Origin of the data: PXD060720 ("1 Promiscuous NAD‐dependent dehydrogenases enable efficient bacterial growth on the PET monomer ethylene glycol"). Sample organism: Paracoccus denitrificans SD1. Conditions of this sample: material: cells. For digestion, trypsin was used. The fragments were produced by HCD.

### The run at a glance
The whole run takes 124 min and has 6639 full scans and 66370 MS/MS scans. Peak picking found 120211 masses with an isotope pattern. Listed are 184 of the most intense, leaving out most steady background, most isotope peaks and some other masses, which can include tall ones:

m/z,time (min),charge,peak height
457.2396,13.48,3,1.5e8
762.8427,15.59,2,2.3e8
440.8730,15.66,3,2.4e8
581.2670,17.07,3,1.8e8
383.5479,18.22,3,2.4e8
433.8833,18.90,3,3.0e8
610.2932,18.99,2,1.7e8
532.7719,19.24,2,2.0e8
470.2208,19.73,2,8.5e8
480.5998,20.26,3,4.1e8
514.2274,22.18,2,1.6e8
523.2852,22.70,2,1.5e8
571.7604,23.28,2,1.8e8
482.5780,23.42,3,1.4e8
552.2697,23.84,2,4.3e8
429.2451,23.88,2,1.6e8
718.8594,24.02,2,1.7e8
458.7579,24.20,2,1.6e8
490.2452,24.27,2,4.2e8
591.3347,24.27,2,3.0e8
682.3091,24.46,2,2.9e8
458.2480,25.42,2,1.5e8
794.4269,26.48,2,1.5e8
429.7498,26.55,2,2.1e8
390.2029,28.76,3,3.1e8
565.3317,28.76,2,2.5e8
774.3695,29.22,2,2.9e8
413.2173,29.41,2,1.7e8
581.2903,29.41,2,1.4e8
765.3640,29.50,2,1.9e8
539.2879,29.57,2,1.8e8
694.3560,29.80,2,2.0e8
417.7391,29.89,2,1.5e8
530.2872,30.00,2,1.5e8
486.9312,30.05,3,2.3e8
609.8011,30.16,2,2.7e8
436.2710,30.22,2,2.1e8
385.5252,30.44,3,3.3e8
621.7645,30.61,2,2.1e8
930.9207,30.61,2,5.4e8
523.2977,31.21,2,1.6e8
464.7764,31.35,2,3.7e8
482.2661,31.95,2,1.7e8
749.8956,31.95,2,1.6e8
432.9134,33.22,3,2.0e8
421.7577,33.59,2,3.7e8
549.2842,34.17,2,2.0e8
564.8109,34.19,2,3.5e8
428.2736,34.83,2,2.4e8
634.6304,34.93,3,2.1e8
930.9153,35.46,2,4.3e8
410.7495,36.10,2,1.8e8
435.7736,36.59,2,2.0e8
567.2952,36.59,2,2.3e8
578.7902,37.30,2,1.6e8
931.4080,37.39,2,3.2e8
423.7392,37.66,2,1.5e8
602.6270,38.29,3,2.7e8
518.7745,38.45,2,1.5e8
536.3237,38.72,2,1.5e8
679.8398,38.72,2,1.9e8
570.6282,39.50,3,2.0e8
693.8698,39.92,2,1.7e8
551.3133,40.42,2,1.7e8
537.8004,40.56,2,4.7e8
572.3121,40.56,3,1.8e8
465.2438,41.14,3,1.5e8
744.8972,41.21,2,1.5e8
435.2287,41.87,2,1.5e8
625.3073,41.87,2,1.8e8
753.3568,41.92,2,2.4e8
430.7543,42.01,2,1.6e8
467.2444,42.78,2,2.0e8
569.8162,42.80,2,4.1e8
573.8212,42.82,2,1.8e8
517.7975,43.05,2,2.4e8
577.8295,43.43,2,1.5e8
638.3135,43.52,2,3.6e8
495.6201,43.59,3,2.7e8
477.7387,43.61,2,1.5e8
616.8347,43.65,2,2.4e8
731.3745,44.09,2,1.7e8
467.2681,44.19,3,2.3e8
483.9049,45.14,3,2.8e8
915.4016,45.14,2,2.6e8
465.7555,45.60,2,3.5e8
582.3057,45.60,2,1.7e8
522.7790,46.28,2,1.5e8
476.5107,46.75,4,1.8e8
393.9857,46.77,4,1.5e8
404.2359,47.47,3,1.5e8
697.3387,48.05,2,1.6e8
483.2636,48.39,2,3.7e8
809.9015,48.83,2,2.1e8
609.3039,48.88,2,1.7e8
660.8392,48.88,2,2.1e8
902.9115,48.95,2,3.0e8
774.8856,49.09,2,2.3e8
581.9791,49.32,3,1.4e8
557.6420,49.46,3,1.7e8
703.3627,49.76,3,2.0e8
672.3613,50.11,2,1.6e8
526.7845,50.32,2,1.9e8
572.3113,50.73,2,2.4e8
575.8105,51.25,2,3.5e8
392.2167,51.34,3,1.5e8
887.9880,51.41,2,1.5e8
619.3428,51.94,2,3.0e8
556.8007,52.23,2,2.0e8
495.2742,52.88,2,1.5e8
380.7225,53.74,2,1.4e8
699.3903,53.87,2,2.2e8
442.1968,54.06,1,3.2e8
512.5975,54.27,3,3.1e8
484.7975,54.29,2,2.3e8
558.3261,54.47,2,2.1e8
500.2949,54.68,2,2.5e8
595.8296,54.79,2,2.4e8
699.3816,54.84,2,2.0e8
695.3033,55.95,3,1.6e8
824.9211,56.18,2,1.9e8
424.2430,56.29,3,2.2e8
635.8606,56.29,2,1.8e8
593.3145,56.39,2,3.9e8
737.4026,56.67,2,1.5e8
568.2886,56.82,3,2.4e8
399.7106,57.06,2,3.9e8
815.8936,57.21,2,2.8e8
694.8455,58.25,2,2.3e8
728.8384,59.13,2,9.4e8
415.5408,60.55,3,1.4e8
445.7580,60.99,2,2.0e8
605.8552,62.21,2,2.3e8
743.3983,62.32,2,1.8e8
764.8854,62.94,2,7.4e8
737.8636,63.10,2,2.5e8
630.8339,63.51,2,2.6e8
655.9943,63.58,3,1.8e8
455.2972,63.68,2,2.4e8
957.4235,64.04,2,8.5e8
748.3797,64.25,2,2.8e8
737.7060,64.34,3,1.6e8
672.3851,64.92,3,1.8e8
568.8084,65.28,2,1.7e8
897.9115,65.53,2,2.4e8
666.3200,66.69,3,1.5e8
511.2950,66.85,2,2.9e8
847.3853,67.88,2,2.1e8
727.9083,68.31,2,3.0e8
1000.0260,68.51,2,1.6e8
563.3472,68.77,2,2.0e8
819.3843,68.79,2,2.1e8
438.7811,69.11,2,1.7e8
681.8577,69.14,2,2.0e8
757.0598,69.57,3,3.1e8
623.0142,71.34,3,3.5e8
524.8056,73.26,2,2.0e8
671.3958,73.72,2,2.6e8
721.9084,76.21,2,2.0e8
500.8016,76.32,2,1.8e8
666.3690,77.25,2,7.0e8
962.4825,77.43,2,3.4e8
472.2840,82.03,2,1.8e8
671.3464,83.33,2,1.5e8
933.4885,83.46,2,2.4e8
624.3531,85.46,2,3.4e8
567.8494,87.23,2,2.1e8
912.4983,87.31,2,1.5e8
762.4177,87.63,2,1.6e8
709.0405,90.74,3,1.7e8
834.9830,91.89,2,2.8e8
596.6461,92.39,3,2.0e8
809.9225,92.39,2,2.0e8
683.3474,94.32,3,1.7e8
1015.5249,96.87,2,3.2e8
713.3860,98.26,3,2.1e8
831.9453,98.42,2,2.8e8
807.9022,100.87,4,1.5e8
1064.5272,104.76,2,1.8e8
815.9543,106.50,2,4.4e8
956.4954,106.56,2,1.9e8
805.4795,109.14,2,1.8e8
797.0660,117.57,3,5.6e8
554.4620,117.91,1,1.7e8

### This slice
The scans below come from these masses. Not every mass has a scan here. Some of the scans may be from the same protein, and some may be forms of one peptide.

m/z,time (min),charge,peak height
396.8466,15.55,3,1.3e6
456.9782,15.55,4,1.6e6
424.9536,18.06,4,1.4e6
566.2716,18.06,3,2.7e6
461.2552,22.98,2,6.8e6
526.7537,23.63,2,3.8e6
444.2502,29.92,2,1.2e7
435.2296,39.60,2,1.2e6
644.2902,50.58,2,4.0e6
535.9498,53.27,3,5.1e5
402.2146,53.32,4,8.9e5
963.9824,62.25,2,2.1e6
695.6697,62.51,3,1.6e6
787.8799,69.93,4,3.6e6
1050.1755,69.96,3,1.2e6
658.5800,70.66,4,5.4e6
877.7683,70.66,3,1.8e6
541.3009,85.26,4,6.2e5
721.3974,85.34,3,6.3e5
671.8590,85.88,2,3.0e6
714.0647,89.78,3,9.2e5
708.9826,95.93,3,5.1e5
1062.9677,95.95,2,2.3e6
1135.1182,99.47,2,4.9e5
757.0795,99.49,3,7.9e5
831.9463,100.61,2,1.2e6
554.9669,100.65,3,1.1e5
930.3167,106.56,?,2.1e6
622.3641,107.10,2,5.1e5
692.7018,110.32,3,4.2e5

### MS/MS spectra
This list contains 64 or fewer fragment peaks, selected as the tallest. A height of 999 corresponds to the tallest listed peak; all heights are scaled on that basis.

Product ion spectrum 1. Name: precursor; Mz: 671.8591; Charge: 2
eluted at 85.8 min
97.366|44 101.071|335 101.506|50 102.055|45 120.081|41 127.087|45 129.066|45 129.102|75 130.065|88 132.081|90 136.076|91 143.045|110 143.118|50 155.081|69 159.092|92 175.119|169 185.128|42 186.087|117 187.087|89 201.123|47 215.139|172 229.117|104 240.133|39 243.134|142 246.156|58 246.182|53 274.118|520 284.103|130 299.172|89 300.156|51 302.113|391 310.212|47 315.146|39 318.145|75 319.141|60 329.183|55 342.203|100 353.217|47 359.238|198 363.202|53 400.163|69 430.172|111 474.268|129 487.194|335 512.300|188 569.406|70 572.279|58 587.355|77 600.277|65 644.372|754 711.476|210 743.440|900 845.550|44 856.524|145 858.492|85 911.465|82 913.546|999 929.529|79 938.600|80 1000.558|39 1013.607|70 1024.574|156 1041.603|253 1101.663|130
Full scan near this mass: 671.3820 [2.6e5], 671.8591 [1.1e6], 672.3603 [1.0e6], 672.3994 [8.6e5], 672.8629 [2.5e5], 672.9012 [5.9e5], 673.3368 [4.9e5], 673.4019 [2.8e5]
Best hit: DWQGIVGLDLAR
Posterior probability: 99%
From: Carbamoyl phosphate synthase small chain (carA, A1B413)
Peak annotations:
y1	175.119
y2	246.156
y3	359.238
y4	474.268
y5	587.355
y6	644.372
y7	743.440
y8	856.524
y9	913.546
y10	1041.603
b2	302.113
b3	430.172
b4	487.194
b5	600.277
y10-NH3	1024.574
y10-H2O^2	512.300
b2-H2O	284.103
a2	274.118
a5	572.279
int LA	185.128
int QG	186.087
int LD-CO	201.123
int LD	229.117
int QGI	299.172
int DLA	300.156
int WQ	315.146
int LDL	342.203
imm Q	101.071
imm W	159.092

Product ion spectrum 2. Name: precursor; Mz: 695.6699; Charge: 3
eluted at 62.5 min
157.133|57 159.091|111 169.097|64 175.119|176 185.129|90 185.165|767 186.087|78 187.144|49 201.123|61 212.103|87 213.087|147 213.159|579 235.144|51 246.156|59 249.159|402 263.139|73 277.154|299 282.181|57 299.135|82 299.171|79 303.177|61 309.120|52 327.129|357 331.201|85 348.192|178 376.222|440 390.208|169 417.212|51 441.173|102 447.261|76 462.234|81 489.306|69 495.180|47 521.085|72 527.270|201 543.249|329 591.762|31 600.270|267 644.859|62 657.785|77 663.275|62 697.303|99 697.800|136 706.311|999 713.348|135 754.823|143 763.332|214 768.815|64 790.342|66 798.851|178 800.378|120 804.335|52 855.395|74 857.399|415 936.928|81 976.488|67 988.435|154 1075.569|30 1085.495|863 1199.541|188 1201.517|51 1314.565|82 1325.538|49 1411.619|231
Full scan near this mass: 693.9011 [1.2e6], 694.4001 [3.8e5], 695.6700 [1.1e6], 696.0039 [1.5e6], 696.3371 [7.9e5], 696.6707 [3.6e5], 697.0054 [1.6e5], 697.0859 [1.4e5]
Best hit: LVYLANPDNPMGSWHSGAR
Posterior probability: 99%
From: Aminotransferase (Pden_0652, A1AZS0)
Peak annotations:
y1	175.119
y2	246.156
y3	303.177
y4	390.208
y5	527.270
y6	713.348
y7	800.378
y8	857.399
y9	988.435
y10	1085.495
y10^2	543.249
y11	1199.541
y11^2	600.270
y12	1314.565
y12^2	657.785
y13	1411.619
y13^2	706.311
y14^2	763.332
y15^2	798.851
y16^2	855.395
y17^2	936.928
b2	213.159
b3	376.222
b4	489.306
y11-NH3^2	591.762
y13-H2O^2	697.303
y13-NH3^2	697.800
y14-NH3^2	754.823
y15-NH3^2	790.342
a2	185.165
int LA-CO	157.133
int LA	185.129
int AN	186.087
int NP	212.103
int PD	213.087
int VY-CO	235.144
int YL-CO	249.159
int VY	263.139
int YL	277.154
int LAN	299.171
int NPD	327.129
int YLA	348.192
int NPDN	441.173
int VYLA	447.261
int YLAN	462.234
imm W	159.091

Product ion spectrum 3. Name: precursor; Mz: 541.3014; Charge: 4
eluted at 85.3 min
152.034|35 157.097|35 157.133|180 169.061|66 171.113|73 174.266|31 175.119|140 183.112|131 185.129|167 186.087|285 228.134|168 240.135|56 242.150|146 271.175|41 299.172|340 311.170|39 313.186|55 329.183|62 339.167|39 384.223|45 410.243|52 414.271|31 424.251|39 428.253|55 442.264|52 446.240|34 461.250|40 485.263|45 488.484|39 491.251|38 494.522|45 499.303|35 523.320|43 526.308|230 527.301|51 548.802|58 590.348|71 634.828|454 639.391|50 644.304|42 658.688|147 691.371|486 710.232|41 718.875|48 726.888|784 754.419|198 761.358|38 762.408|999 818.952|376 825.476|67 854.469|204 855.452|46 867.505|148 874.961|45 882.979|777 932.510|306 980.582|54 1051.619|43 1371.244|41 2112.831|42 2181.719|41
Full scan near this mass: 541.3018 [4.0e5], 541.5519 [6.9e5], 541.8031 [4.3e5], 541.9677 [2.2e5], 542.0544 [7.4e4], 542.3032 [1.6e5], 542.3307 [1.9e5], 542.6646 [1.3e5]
Best hit: IGQVGALAALGDRDWLTHIR
Posterior probability: 99%
From: Aminotransferase (Pden_0652, A1AZS0)
Peak annotations:
y1	175.119
y6	825.476
y8^2	548.802
y10^2	634.828
y11^2	691.371
y11^3	461.250
y12^2	726.888
y15^2	854.469
y16^2	882.979
y17^2	932.510
b2	171.113
b3	299.172
b7	639.391
b15^2	762.408
b16^2	818.952
a3	271.175
int VG	157.097
int GQ	186.087
int QV	228.134
int GAL	242.150
int GALA	313.186
Likely co-fragmented peptide: LAEMGAALIVETLHR, charge 3, m/z 541.97; its peaks: b2 185.129, y4 526.308, b7 644.304, y6 754.419, y7 867.505

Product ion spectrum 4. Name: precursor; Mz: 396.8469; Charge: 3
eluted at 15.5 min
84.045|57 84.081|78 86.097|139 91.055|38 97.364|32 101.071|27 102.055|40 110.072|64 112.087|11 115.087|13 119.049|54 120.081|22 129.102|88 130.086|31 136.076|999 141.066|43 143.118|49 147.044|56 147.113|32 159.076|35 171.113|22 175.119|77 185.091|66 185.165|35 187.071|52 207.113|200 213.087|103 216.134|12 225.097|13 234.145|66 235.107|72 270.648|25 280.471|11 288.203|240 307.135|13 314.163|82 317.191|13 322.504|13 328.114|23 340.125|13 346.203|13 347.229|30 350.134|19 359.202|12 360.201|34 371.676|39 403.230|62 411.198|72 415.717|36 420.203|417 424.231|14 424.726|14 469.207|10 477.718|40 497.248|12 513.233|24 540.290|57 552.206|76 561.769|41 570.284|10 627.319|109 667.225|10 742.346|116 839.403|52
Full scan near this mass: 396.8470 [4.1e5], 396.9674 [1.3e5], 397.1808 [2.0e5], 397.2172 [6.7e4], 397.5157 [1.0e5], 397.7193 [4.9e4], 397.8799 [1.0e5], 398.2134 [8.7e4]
Best hit: YADPDSHDLR
Posterior probability: 99%
From: Aminotransferase (Pden_0652, A1AZS0)
Peak annotations:
y1	175.119
y2	288.203
y3	403.230
y4	540.290
y4^2	270.648
y5	627.319
y5^2	314.163
y6	742.346
y6^2	371.676
y7	839.403
y7^2	420.203
y7^3	280.471
y8^2	477.718
y9^2	513.233
b2	235.107
b3	350.134
y7-H2O^2	411.198
y8-NH3^2	469.207
a2	207.113
int AD-CO	159.076
int DP-CO	185.091
int AD	187.071
int DP	213.087
int SH	225.097
int DPD	328.114
int DSH	340.125
int PDSHD	552.206
imm L/I	86.097
imm H	110.072
imm R-NH3	112.087
imm Y	136.076

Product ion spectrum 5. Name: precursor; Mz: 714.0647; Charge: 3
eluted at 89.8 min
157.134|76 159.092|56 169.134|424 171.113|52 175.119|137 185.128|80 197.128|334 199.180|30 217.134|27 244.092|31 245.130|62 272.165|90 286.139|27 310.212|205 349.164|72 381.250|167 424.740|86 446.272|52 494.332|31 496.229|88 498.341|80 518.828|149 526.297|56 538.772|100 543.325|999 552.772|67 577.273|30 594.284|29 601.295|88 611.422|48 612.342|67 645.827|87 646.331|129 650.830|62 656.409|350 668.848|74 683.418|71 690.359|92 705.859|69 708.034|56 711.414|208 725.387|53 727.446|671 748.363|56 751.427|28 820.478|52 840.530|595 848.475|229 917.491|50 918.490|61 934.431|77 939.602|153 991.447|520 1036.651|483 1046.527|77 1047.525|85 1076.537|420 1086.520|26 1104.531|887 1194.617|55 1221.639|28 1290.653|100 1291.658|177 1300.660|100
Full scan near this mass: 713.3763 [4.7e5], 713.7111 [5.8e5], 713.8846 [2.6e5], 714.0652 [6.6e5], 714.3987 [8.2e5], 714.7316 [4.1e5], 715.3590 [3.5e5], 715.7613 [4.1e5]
Best hit: LAYRDEGEGLPVLALPGLTR
Posterior probability: 99%
From: Hydrolase or acyltransferase (Pden_1652, A1B2K5)
Peak annotations:
y1	175.119
y4	446.272
y5	543.325
y5^2	272.165
y6	656.409
y7	727.446
y8	840.530
y9	939.602
y10	1036.651
y10^2	518.828
b2	185.128
b6	748.363
b8	934.431
b9	991.447
b9^2	496.229
b10	1104.531
b10^2	552.772
b11^2	601.295
b12	1300.660
b12^2	650.830
y5-NH3	526.297
b10-H2O	1086.520
a2	157.134
a10	1076.537
int PV-CO	169.134
int GL	171.113
int PV	197.128
int GEG	244.092
int LPV	310.212
int PVLA	381.250
int PVLAL	494.332

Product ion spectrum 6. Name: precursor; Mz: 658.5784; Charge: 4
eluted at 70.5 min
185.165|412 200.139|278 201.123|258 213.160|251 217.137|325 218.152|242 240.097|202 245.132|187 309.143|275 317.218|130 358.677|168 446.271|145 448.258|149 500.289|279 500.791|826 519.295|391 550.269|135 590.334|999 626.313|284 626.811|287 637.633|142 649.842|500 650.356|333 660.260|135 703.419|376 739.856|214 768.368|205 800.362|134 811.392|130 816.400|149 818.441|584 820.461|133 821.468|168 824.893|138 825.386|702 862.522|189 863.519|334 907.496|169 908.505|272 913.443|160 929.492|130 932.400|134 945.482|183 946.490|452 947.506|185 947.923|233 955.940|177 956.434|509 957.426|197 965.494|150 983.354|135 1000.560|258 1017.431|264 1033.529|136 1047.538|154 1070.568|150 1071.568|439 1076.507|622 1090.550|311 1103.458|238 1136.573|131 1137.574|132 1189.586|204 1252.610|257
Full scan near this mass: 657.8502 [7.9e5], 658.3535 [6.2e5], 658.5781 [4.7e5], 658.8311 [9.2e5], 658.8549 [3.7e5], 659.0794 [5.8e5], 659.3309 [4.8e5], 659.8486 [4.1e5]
Best hit: QQGSPHVVLAHDPEGNFDIAAMVAK
Posterior probability: 90%
From: Carbamoyl phosphate synthase small chain (carA, A1B413)
Peak annotations:
y2	218.152
y3	317.218
y4	448.258
y5	519.295
y6	590.334
y7	703.419
y8	818.441
y11	1136.573
y2-H2O	200.139
y2-NH3	201.123
y9-H2O	947.506
b2-NH3	240.097
b6-H2O^2	309.143
b7-H2O^2	358.677
b8-NH3	816.400
b9-NH3	929.492
b11-NH3	1137.574
b12-NH3	1252.610
b12-H2O^2	626.313
b12-NH3^2	626.811
b14-NH3^2	739.856
b15-NH3^2	768.368
b16-H2O^2	824.893
b16-NH3^2	825.386
b18-H2O^2	955.940
b18-NH3^2	956.434
int VL-CO	185.165
int VL	213.160
int PEGNFD	660.260

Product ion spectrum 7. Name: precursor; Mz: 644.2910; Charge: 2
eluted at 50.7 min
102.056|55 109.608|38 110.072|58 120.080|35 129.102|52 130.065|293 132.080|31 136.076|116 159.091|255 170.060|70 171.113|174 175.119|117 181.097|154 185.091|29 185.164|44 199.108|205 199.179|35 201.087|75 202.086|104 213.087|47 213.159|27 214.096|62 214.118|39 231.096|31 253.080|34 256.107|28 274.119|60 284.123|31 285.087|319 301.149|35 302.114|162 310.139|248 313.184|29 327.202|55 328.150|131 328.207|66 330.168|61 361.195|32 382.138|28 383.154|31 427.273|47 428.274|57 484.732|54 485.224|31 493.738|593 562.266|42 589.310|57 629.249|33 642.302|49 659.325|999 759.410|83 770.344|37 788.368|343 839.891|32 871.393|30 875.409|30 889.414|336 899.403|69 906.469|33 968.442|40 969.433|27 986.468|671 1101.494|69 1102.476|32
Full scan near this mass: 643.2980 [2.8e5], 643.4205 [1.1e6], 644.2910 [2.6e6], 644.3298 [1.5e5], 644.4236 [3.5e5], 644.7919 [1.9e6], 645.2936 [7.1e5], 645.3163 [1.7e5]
Best hit: WDPTEPSNWR
Posterior probability: 99%
From: Carbamoyl phosphate synthase small chain (carA, A1B413)
Peak annotations:
y1	175.119
y2	361.195
y5	659.325
y5^2	330.168
y6	788.368
y7	889.414
y8	986.468
y8^2	493.738
y9	1101.494
b2	302.114
y5-NH3	642.302
y8-NH3	969.433
y8-H2O^2	484.732
y8-NH3^2	485.224
a2	274.119
int PT-CO	171.113
int PT-H2O	181.097
int PS	185.091
int PT	199.108
int DP	213.087
int TE	231.096
int PTE-H2O	310.139
int PTE	328.150
imm E	102.056
imm W	159.091

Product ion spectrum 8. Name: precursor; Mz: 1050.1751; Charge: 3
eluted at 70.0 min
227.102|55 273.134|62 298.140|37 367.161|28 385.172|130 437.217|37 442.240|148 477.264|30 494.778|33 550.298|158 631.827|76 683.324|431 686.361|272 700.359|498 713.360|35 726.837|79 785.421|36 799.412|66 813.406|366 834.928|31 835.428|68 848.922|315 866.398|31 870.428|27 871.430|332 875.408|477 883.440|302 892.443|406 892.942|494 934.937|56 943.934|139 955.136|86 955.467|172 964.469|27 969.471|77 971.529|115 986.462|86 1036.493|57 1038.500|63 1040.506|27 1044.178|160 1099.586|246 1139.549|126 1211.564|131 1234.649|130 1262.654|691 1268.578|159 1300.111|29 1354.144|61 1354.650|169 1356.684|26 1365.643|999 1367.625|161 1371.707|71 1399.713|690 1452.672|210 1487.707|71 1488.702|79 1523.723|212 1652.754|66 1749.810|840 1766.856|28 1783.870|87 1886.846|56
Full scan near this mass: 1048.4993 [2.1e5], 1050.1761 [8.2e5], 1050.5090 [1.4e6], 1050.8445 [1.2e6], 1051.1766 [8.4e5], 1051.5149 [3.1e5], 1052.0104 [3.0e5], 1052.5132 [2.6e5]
Best hit: VADRPVFSVQYHPEASPGPQDSAYLFDR
Posterior probability: 98%
From: Carbamoyl phosphate synthase small chain (carA, A1B413)
Peak annotations:
y3	437.217
y4	550.298
y5	713.360
y7	871.430
y8	986.462
y10	1211.564
y11	1268.578
y12	1365.643
y12^2	683.324
y13	1452.672
y13^2	726.837
y14	1523.723
y15	1652.754
y16	1749.810
y16^2	875.408
y17	1886.846
y17^2	943.934
y24^2	1354.144
y25^3	955.136
b4	442.240
b7	785.421
b9	971.529
b10	1099.586
b11	1262.654
b11^2	631.827
b12	1399.713
b12^2	700.359
b14^2	813.406
b15^2	848.922
b16	1783.870
b16^2	892.443
b18^2	969.471
b21^2	1139.549
b24^2	1300.111
b27^2	1487.707
y16-H2O^2	866.398
y17-H2O^2	934.937
b9-H2O^2	477.264
b16-NH3	1766.856
b16-H2O^2	883.440
a11	1234.649
a12	1371.707
precursor-H2O^3	1044.178
int PE	227.102
int PEA	298.140
int PEAS	385.172
b16^2 iso1	892.942
y25^3 iso1	955.467
y24^2 iso1	1354.650

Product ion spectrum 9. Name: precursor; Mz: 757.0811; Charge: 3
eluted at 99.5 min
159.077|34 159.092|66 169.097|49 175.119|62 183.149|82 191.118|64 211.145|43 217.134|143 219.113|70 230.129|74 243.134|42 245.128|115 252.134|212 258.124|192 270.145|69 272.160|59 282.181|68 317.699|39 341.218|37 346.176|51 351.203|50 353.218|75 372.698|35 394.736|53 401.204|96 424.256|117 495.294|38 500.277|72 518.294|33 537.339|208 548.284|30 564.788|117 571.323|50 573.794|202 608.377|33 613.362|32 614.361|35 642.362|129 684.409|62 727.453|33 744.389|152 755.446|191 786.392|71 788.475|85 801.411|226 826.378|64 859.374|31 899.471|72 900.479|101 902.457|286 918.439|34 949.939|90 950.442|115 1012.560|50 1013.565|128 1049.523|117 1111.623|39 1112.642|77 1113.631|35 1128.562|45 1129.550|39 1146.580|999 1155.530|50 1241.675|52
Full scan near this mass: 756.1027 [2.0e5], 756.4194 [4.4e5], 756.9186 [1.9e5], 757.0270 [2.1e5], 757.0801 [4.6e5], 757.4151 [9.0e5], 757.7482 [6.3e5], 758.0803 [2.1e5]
Best hit: FAPIAAALPATVPFTGPETLER
Posterior probability: 99%
From: Aminotransferase (Pden_0652, A1AZS0)
Peak annotations:
y1	175.119
y4	518.294
y6	744.389
y6^2	372.698
y7	801.411
y7^2	401.204
y8	902.457
y9	1049.523
y10	1146.580
y10^2	573.794
b2	219.113
b6	571.323
b7	642.362
b8	755.446
y10-H2O	1128.562
y10-NH3	1129.550
y10-H2O^2	564.788
a2	191.118
a8	727.453
int TG	159.077
int AP	169.097
int PI-CO	183.149
int PI	211.145
int PF-CO	217.134
int LE	243.134
int PF	245.128
int PAT-H2O	252.134
int PAT	270.145
int ATV	272.160
int API	282.181
int PFT	346.176
int APIA	353.218
int PIAAA	424.256
int PIAAAL	537.339

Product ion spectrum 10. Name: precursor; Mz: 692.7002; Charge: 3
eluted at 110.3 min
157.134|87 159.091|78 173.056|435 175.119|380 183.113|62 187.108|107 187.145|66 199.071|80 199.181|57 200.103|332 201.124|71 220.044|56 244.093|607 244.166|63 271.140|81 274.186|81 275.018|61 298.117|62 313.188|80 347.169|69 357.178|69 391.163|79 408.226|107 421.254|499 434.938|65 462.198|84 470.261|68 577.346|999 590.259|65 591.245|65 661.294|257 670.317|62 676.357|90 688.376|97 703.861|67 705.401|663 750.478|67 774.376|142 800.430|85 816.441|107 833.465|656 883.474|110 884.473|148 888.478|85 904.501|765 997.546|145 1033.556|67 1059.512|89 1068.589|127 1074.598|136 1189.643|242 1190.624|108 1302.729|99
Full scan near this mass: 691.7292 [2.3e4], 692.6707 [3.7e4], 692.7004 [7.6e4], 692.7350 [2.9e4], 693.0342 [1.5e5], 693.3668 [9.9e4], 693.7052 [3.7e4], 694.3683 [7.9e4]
Best hit: DGAFAQALLDGLAQQGVFVR
Posterior probability: 99%
From: Aminotransferase (Pden_0652, A1AZS0)
Peak annotations:
y1	175.119
y2	274.186
y3	421.254
y5	577.346
y6	705.401
y7	833.465
y8	904.501
y10	1074.598
y11	1189.643
y12	1302.729
b2	173.056
b3	244.093
b4	391.163
b5	462.198
b6	590.259
b7	661.294
b8	774.376
b11	1059.512
y6-NH3	688.376
y7-NH3	816.441
int AQ	200.103
int AQA	271.140
int QAL	313.188
int FAQ	347.169
int DGLA	357.178

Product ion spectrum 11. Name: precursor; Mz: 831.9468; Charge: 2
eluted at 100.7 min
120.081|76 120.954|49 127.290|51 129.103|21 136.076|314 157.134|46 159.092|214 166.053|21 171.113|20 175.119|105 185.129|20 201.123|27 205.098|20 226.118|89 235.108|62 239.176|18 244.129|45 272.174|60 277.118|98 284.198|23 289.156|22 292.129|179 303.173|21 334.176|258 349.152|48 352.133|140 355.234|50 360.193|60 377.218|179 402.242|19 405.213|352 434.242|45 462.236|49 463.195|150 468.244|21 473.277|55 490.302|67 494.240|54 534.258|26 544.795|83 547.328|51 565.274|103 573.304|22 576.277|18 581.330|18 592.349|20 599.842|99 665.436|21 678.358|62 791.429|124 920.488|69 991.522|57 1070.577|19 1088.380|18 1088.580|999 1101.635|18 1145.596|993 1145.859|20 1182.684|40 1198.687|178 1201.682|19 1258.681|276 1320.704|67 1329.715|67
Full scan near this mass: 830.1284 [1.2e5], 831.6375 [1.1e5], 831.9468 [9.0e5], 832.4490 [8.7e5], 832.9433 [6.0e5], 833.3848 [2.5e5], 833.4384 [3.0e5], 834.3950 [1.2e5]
Best hit: IGYAIGPAELIAGFDR
Posterior probability: 99%
From: Aminotransferase (Pden_0652, A1AZS0)
Peak annotations:
y1	175.119
y4	494.240
y5	565.274
y6	678.358
y8	920.488
y9	991.522
y10	1088.580
y10^2	544.795
y11	1145.596
y11^2	573.304
y12	1258.681
y13	1329.715
b2	171.113
b3	334.176
b4	405.213
y10-H2O	1070.577
a4	377.218
int AI-CO	157.134
int AI	185.129
int GF	205.098
int GPA	226.118
int YA	235.108
int GYA	292.129
int LIAG	355.234
imm F	120.081
imm Y	136.076

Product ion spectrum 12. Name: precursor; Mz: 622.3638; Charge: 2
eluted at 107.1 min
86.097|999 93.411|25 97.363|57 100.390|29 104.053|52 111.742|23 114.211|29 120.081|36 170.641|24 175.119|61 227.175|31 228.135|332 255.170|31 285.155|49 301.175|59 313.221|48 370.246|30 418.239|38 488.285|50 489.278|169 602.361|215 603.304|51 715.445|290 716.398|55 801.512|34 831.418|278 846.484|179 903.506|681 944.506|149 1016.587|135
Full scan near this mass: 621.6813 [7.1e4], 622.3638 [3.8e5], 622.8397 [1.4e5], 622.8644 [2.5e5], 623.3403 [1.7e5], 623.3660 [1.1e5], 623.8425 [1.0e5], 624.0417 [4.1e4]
Best hit: GGIIGMLLAATAR
Posterior probability: 99%
From: Hydrolase or acyltransferase (Pden_1652, A1B2K5)
Peak annotations:
y1	175.119
y4	418.239
y5	489.278
y6	602.361
y7	715.445
y8	846.484
y9	903.506
y10	1016.587
b3	228.135
int II	227.175
imm L/I	86.097
imm M	104.053

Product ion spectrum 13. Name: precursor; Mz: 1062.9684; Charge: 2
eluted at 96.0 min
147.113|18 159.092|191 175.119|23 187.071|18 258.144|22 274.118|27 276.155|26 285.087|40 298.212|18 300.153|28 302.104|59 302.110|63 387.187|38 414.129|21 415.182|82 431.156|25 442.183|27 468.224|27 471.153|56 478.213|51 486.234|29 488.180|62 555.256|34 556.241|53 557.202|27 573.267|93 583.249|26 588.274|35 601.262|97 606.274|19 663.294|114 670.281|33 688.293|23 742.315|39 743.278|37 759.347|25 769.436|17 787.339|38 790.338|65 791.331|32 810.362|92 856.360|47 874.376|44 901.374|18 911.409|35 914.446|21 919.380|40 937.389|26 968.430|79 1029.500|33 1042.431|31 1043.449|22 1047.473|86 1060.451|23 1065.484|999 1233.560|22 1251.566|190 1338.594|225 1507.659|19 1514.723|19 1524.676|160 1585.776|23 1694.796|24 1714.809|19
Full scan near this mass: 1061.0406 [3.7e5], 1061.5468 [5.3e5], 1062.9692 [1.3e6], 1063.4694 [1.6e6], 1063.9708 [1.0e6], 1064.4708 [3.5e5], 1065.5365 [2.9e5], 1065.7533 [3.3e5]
Best hit: WDEGLWSWPGTFGQSDEK
Posterior probability: 99%
From: Carbamoyl phosphate synthase small chain (carA, A1B413)
Peak annotations:
y1	147.113
y2	276.155
y4	478.213
y5	606.274
y6	663.294
y7	810.362
y8	911.409
y9	968.430
y10	1065.484
y11	1251.566
y12	1338.594
y13	1524.676
y15	1694.796
b2	302.110
b3	431.156
b4	488.180
b5	601.262
b6	787.339
b7	874.376
b8	1060.451
y2-H2O	258.144
y10-H2O	1047.473
y11-H2O	1233.560
y13-NH3	1507.659
b5-H2O	583.249
b7-H2O	856.360
b8-H2O	1042.431
a2	274.118
a5	573.267
a6	759.347
int EG	187.071
int EGL	300.153
int DEGL	415.182
int EGLW	486.234
int PGTFGQ	588.274
imm W	159.092

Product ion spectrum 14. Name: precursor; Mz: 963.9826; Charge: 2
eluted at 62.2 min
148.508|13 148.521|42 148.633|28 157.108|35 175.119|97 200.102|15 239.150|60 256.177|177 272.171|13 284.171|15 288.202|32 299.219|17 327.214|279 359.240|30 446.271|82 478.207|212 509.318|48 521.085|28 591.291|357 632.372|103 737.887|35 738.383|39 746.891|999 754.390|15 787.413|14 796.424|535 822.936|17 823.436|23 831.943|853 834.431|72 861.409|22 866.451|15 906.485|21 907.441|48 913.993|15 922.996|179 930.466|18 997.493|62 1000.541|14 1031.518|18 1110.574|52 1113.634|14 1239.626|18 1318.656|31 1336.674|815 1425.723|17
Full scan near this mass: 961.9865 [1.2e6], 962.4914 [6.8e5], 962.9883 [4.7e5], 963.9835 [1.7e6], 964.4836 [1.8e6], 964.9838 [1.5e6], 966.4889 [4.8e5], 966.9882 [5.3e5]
Best hit: none found

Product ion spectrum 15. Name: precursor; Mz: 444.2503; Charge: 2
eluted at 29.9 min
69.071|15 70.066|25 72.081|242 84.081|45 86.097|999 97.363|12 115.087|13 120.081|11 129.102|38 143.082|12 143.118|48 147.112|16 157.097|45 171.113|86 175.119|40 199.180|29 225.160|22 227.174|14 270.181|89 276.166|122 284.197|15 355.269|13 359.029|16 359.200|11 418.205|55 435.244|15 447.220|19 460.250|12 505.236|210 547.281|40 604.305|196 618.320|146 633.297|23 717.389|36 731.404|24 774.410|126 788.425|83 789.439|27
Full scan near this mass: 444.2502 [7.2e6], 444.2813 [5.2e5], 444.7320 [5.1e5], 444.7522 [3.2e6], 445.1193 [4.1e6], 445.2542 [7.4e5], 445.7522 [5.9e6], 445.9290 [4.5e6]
Best hit: IGIGGVDTR
Posterior probability: 95%
From: Carbamoyl phosphate synthase small chain (carA, A1B413)
Peak annotations:
y1	175.119
y2	276.166
y5	547.281
y6	604.305
y7	717.389
y7^2	359.200
y8	774.410
b2	171.113
b3	284.197
a2	143.118
precursor-H2O^2	435.244
imm V	72.081
imm L/I	86.097
Likely co-fragmented peptide: VGLLSGGER, charge 2, m/z 444.25; its peaks: b2 157.097, b3 270.181, y4 418.205, y5 505.236, y6 618.320, y7 731.404, y8 788.425

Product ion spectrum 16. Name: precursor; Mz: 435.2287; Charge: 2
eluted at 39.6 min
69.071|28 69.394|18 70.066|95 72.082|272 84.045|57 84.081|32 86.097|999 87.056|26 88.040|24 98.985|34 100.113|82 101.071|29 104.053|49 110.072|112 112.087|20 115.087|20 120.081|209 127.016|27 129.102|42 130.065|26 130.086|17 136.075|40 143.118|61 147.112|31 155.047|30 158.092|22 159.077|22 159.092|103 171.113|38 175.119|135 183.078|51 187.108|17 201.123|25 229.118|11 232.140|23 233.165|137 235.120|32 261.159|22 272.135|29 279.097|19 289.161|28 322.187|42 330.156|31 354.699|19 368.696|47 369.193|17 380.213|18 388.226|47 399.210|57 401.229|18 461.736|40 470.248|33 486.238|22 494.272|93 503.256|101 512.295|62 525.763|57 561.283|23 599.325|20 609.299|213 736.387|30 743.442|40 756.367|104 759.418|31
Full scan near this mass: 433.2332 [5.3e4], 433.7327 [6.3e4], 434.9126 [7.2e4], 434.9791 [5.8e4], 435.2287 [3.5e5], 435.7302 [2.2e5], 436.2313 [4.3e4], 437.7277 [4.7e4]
Best hit: IFDYVGR
Posterior probability: 99%
From: Hydrolase or acyltransferase (Pden_1652, A1B2K5)
Peak annotations:
y1	175.119
y2	232.140
y4	494.272
y5	609.299
y6	756.367
b2	261.159
y1-NH3	158.092
a2	233.165
int DY	279.097
imm V	72.082
imm L/I	86.097
imm D	88.040
imm R-NH3	112.087
imm F	120.081
imm Y	136.075

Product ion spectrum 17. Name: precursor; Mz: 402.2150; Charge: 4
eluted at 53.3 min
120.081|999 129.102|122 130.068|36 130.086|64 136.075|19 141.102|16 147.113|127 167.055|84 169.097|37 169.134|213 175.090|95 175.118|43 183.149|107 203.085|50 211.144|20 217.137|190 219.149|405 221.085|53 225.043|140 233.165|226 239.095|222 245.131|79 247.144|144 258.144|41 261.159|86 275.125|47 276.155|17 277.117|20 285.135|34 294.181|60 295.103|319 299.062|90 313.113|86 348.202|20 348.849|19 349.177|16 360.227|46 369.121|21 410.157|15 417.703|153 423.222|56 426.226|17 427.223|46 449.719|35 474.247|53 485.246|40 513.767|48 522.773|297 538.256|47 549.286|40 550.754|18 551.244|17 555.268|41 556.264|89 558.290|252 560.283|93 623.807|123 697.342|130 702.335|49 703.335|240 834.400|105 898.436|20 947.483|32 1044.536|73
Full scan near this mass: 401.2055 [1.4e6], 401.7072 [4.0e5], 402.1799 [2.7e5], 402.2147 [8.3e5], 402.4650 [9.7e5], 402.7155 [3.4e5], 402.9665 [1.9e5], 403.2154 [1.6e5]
Best hit: VFLMAPIHHHFEK
Posterior probability: 99%
From: Phospho-N-acetylmuramoyl-pentapeptide-transferase (mraY, A1AZK6)
Peak annotations:
y1	147.113
y2	276.155
y3	423.222
y4	560.283
y5	697.342
y5^2	349.177
y6	834.400
y6^2	417.703
y7	947.483
y7^2	474.247
y8	1044.536
y8^2	522.773
y8^3	348.849
y9^2	558.290
y10^2	623.807
b2	247.144
b3	360.227
y1-H2O	129.102
y1-NH3	130.086
y2-H2O	258.144
y2-NH3^2	130.068
y8-H2O^2	513.767
y9-H2O^2	549.286
a2	219.149
int AP-CO	141.102
int AP	169.097
int MA-CO	175.090
int PI-CO	183.149
int MA	203.085
int PI	211.144
int LM-CO	217.137
int FL-CO	233.165
int LM	245.131
int FL	261.159
int HH	275.125
int FE	277.117
int HF	285.135
int PIH	348.202
imm F	120.081

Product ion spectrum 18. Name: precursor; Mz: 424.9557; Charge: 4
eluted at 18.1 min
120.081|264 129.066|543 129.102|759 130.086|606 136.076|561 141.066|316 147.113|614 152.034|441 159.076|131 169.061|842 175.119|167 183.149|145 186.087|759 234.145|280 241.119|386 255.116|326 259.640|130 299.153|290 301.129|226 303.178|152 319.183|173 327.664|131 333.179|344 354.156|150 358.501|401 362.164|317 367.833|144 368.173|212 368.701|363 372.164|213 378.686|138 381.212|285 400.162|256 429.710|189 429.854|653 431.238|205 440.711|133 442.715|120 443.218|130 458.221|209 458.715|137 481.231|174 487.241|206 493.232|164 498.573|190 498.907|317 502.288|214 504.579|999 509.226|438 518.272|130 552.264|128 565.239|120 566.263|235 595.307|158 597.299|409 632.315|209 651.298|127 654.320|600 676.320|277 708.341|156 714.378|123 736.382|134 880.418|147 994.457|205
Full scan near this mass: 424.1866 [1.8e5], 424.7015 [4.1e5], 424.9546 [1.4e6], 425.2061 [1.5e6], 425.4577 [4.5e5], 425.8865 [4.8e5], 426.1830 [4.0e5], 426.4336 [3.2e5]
Best hit: GQPIRDDGPENHFSK
Posterior probability: 99%
From: Phospho-N-acetylmuramoyl-pentapeptide-transferase (mraY, A1AZK6)
Peak annotations:
y1	147.113
y2	234.145
y3	381.212
y4	518.272
y4^2	259.640
y5	632.315
y7^2	429.710
y8^2	458.221
y11^2	651.298
y13^3	504.579
y13^4	378.686
b2	186.087
y1-H2O	129.102
y1-NH3	130.086
b2-NH3	169.061
int HFS-H2O	354.156
int HFS	372.164
int PIRDD	597.299
int PIRDDG	654.320
imm F	120.081

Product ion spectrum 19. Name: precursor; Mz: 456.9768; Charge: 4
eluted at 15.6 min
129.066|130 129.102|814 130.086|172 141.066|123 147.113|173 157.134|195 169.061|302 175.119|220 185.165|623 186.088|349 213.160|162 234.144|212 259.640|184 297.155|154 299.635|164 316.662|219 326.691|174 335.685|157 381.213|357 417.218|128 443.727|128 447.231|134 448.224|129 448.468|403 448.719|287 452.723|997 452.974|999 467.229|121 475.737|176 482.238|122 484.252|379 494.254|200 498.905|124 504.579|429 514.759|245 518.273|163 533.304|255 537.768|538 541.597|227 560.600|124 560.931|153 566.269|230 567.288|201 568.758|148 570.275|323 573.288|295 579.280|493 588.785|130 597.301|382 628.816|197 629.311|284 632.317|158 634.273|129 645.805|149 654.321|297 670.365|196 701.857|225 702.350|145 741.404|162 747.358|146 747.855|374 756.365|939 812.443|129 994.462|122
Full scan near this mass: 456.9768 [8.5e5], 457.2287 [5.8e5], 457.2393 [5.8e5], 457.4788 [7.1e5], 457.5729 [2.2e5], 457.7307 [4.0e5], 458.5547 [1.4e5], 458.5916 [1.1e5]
Compared with scan 18, the neutral mass is about 128.08 Da heavier. The peaks in common include scan 18's y1, y2, y3, y4, y4^2, y5 and y13^3.
Best hit: KGQPIRDDGPENHFSK
Posterior probability: 90%
From: Phospho-N-acetylmuramoyl-pentapeptide-transferase (mraY, A1AZK6)
Peak annotations:
y1	147.113
y2	234.144
y3	381.213
y4	518.273
y4^2	259.640
y5	632.317
y5^2	316.662
y13^2	756.365
y13^3	504.579
y15^3	566.269
b9^2	484.252
b11^2	597.301
b12^2	654.321
b13^3	482.238
y1-H2O	129.102
y1-NH3	130.086
y13-H2O^2	747.358
y13-NH3^2	747.855
b3-NH3	297.155
b8-NH3^2	447.231
b9-NH3^2	475.737
b11-NH3^2	588.785
b12-NH3^2	645.805
precursor-NH3^4	452.723
precursor-NH3^4 iso1	452.974
Likely co-fragmented peptide: IVESEAAHGTVTR, charge 3, m/z 457.24; its peaks: y1 175.119, b2 213.160, y5 533.304, b6 629.311, y6 670.365, y7 741.404, y8 812.443

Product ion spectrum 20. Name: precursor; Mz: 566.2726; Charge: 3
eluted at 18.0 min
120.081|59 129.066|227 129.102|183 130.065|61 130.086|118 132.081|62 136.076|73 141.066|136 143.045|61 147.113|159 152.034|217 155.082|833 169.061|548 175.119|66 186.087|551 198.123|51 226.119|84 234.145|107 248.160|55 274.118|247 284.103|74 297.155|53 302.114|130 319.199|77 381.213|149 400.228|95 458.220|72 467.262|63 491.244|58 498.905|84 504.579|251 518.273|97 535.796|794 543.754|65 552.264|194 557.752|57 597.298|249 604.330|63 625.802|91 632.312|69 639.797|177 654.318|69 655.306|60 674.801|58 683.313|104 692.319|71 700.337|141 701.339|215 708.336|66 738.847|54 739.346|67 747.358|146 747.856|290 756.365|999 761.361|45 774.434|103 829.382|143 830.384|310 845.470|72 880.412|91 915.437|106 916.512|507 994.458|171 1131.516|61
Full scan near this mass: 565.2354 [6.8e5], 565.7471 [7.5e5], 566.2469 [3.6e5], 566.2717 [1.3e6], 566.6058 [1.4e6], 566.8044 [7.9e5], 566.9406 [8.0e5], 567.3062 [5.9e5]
The same neutral mass as scan 18, in a different charge state and at about the same time. The peaks in common include scan 18's b2, y1, y2, y3, y4, y5, y8^2 and y13^3.
Best hit: GQPIRDDGPENHFSK
Posterior probability: 99%
From: Phospho-N-acetylmuramoyl-pentapeptide-transferase (mraY, A1AZK6)
Peak annotations:
y1	147.113
y2	234.145
y3	381.213
y4	518.273
y5	632.312
y6	761.361
y8	915.437
y8^2	458.220
y13^2	756.365
y13^3	504.579
b2	186.087
y1-H2O	129.102
y1-NH3	130.086
y13-H2O^2	747.358
y13-NH3^2	747.856
b2-NH3	169.061
int PIRDD	597.298
int PIRDDG	654.318
imm F	120.081

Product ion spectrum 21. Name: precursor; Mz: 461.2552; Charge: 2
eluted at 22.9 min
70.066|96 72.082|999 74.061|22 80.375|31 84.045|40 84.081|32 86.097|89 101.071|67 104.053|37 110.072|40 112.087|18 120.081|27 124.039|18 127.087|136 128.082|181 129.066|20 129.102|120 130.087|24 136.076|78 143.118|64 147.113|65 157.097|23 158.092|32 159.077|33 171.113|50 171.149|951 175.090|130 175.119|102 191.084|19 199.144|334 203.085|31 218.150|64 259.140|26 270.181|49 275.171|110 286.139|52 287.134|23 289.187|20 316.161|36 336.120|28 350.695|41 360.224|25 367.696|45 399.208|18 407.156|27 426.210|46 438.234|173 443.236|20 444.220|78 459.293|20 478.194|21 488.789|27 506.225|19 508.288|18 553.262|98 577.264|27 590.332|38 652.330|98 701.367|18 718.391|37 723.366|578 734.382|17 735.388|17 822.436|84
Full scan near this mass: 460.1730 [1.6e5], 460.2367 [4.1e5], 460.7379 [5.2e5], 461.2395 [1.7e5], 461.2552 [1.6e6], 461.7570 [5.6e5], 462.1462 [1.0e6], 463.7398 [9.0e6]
Best hit: VVAVDYGAK
Posterior probability: 99%
From: Carbamoyl phosphate synthase small chain (carA, A1B413)
Peak annotations:
y1	147.113
y2	218.150
y3	275.171
y4	438.234
y5	553.262
y6	652.330
y7	723.366
y8	822.436
b2	199.144
b3	270.181
y1-H2O	129.102
y1-NH3	130.087
a2	171.149
int GA-CO	101.071
int GA	129.066
int VA-CO	143.118
int VA	171.113
int AVD	286.139
int DYG	336.120
int DYGA	407.156
imm V	72.082
imm K-NH3	84.081
imm Y	136.076
Likely co-fragmented peptide: AMQMVAAAK, charge 2, m/z 460.74; its peaks: b2 203.085, y3 289.187, y4 360.224, y5 459.293, y6 590.332, y7 718.391

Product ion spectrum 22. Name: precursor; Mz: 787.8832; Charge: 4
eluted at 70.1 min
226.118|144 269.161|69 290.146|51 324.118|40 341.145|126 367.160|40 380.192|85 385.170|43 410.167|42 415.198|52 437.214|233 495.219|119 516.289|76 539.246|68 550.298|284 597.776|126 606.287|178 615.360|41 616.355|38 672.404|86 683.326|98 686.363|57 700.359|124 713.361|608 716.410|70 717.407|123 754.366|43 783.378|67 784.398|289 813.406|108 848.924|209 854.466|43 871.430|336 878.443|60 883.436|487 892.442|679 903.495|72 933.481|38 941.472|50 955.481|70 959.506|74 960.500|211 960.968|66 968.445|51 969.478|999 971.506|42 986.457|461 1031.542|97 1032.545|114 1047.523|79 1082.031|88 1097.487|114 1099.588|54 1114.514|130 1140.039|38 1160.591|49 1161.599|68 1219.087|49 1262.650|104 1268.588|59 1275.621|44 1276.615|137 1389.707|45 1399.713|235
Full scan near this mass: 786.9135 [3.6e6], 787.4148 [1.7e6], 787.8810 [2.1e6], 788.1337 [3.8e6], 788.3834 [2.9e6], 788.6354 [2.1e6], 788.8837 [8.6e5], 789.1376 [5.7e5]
The same neutral mass as scan 8, at another charge and at about the same time. Shared peaks include that scan's b18^2, y3, y4, y5, y7, y8, y11 and y12^2.
Best hit: VADRPVFSVQYHPEASPGPQDSAYLFDR
Posterior probability: 99%
From: Carbamoyl phosphate synthase small chain (carA, A1B413)
Peak annotations:
y2	290.146
y3	437.214
y4	550.298
y5	713.361
y6	784.398
y7	871.430
y8	986.457
y9	1114.514
y10^2	606.287
y11	1268.588
y12^2	683.326
b10	1099.588
b11	1262.650
b12	1399.713
b12^2	700.359
b14^2	813.406
b15^2	848.924
b16^2	892.442
b18^2	969.478
b20^2	1082.031
y8-H2O	968.445
y9-NH3	1097.487
y10-NH3^2	597.776
b16-H2O^2	883.436
b18-NH3^2	960.968
precursor-H2O^4	783.378
int PQ	226.118
int PQD	341.145
int PGPQ	380.192
int PEAS	385.170
int PGPQD	495.219
int YLFD	539.246

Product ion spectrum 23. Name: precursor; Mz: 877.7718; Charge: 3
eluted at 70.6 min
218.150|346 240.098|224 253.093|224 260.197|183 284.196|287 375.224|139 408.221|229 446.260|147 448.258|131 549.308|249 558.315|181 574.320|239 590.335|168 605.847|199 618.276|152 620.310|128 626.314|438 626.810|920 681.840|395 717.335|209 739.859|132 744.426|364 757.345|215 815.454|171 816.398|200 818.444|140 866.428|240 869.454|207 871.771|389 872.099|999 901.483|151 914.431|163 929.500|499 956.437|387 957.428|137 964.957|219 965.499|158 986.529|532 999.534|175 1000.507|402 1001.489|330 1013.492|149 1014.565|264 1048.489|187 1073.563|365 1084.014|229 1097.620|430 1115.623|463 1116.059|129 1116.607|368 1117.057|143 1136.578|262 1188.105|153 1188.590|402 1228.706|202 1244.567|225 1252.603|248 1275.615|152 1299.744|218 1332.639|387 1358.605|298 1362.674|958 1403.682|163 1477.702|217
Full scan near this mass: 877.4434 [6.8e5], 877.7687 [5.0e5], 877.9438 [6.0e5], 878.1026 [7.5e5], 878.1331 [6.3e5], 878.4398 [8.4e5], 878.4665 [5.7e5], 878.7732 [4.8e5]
The same neutral mass as scan 6, at another charge and at about the same time. Recurring here: scan 6's y2, y4, y6, y8 and y11.
Best hit: QQGSPHVVLAHDPEGNFDIAAMVAK
Posterior probability: 90%
From: Carbamoyl phosphate synthase small chain (carA, A1B413)
Peak annotations:
y2	218.150
y4	448.258
y6	590.335
y8	818.444
y11	1136.578
y13	1362.674
y13^2	681.840
y14	1477.702
y21^2	1116.059
y23^2	1188.105
b18^2	964.957
b2-NH3	240.098
b7-NH3	717.335
b8-NH3	816.398
b10-H2O	999.534
b12-NH3	1252.603
b12-H2O^2	626.314
b12-NH3^2	626.810
b14-NH3^2	739.859
b18-NH3^2	956.437
b20-NH3^2	1048.489
b21-NH3^2	1084.014
precursor-H2O^3	871.771
precursor-NH3^3	872.099
int HD	253.093
int VLA	284.196

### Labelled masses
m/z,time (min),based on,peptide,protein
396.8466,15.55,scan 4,YADPDSHDLR,Aminotransferase (A1AZS0)
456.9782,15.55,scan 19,KGQPIRDDGPENHFSK,mraY
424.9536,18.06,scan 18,GQPIRDDGPENHFSK,mraY
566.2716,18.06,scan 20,GQPIRDDGPENHFSK,mraY
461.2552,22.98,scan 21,VVAVDYGAK,carA
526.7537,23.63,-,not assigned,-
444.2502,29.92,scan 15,IGIGGVDTR,carA
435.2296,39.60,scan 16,IFDYVGR,Hydrolase or acyltransferase (A1B2K5)
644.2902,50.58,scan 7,WDPTEPSNWR,carA
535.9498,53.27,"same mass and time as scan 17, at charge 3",VFLMAPIHHHFEK,mraY
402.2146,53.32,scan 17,VFLMAPIHHHFEK,mraY
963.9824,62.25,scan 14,not assigned,-
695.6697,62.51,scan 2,LVYLANPDNPMGSWHSGAR,Aminotransferase (A1AZS0)
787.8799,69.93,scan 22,VADRPVFSVQYHPEASPGPQDSAYLFDR,carA
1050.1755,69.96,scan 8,VADRPVFSVQYHPEASPGPQDSAYLFDR,carA
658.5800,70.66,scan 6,QQGSPHVVLAHDPEGNFDIAAMVAK,carA
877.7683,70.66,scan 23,QQGSPHVVLAHDPEGNFDIAAMVAK,carA
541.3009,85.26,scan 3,IGQVGALAALGDRDWLTHIR,Aminotransferase (A1AZS0)
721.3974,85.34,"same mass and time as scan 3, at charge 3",IGQVGALAALGDRDWLTHIR,Aminotransferase (A1AZS0)
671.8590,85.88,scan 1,DWQGIVGLDLAR,carA
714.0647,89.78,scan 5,LAYRDEGEGLPVLALPGLTR,Hydrolase or acyltransferase (A1B2K5)
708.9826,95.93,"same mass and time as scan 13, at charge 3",WDEGLWSWPGTFGQSDEK,carA
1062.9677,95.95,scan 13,WDEGLWSWPGTFGQSDEK,carA
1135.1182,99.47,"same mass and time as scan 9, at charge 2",FAPIAAALPATVPFTGPETLER,Aminotransferase (A1AZS0)
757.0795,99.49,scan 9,FAPIAAALPATVPFTGPETLER,Aminotransferase (A1AZS0)
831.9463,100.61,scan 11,IGYAIGPAELIAGFDR,Aminotransferase (A1AZS0)
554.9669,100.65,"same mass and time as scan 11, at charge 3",IGYAIGPAELIAGFDR,Aminotransferase (A1AZS0)
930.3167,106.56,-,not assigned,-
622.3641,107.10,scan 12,GGIIGMLLAATAR,Hydrolase or acyltransferase (A1B2K5)
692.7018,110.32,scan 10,DGAFAQALLDGLAQQGVFVR,Aminotransferase (A1AZS0)

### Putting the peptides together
- Scans 1, 6, 7, 8, 13, 15, 21, 22 and 23: 7 peptides of Carbamoyl phosphate synthase small chain (carA, A1B413). These scans cover residues 86-95, 110-118, 126-150, 153-164, 174-191, 196-204 and 345-372 of its 382 residues.
- Scans 2, 3, 4, 9, 10 and 11: 6 peptides of Aminotransferase (Pden_0652, A1AZS0). These scans cover residues 20-41, 78-87, 172-190, 246-261, 271-290 and 326-345 of its 381 residues.
- Scans 5, 12 and 16: 3 peptides of Hydrolase or acyltransferase (Pden_1652, A1B2K5). These scans cover residues 14-33, 98-110 and 133-139 of its 275 residues.
- Scans 17, 18, 19 and 20: 3 peptides of Phospho-N-acetylmuramoyl-pentapeptide-transferase (mraY, A1AZK6). These scans cover residues 53-68 and 318-330 of its 360 residues.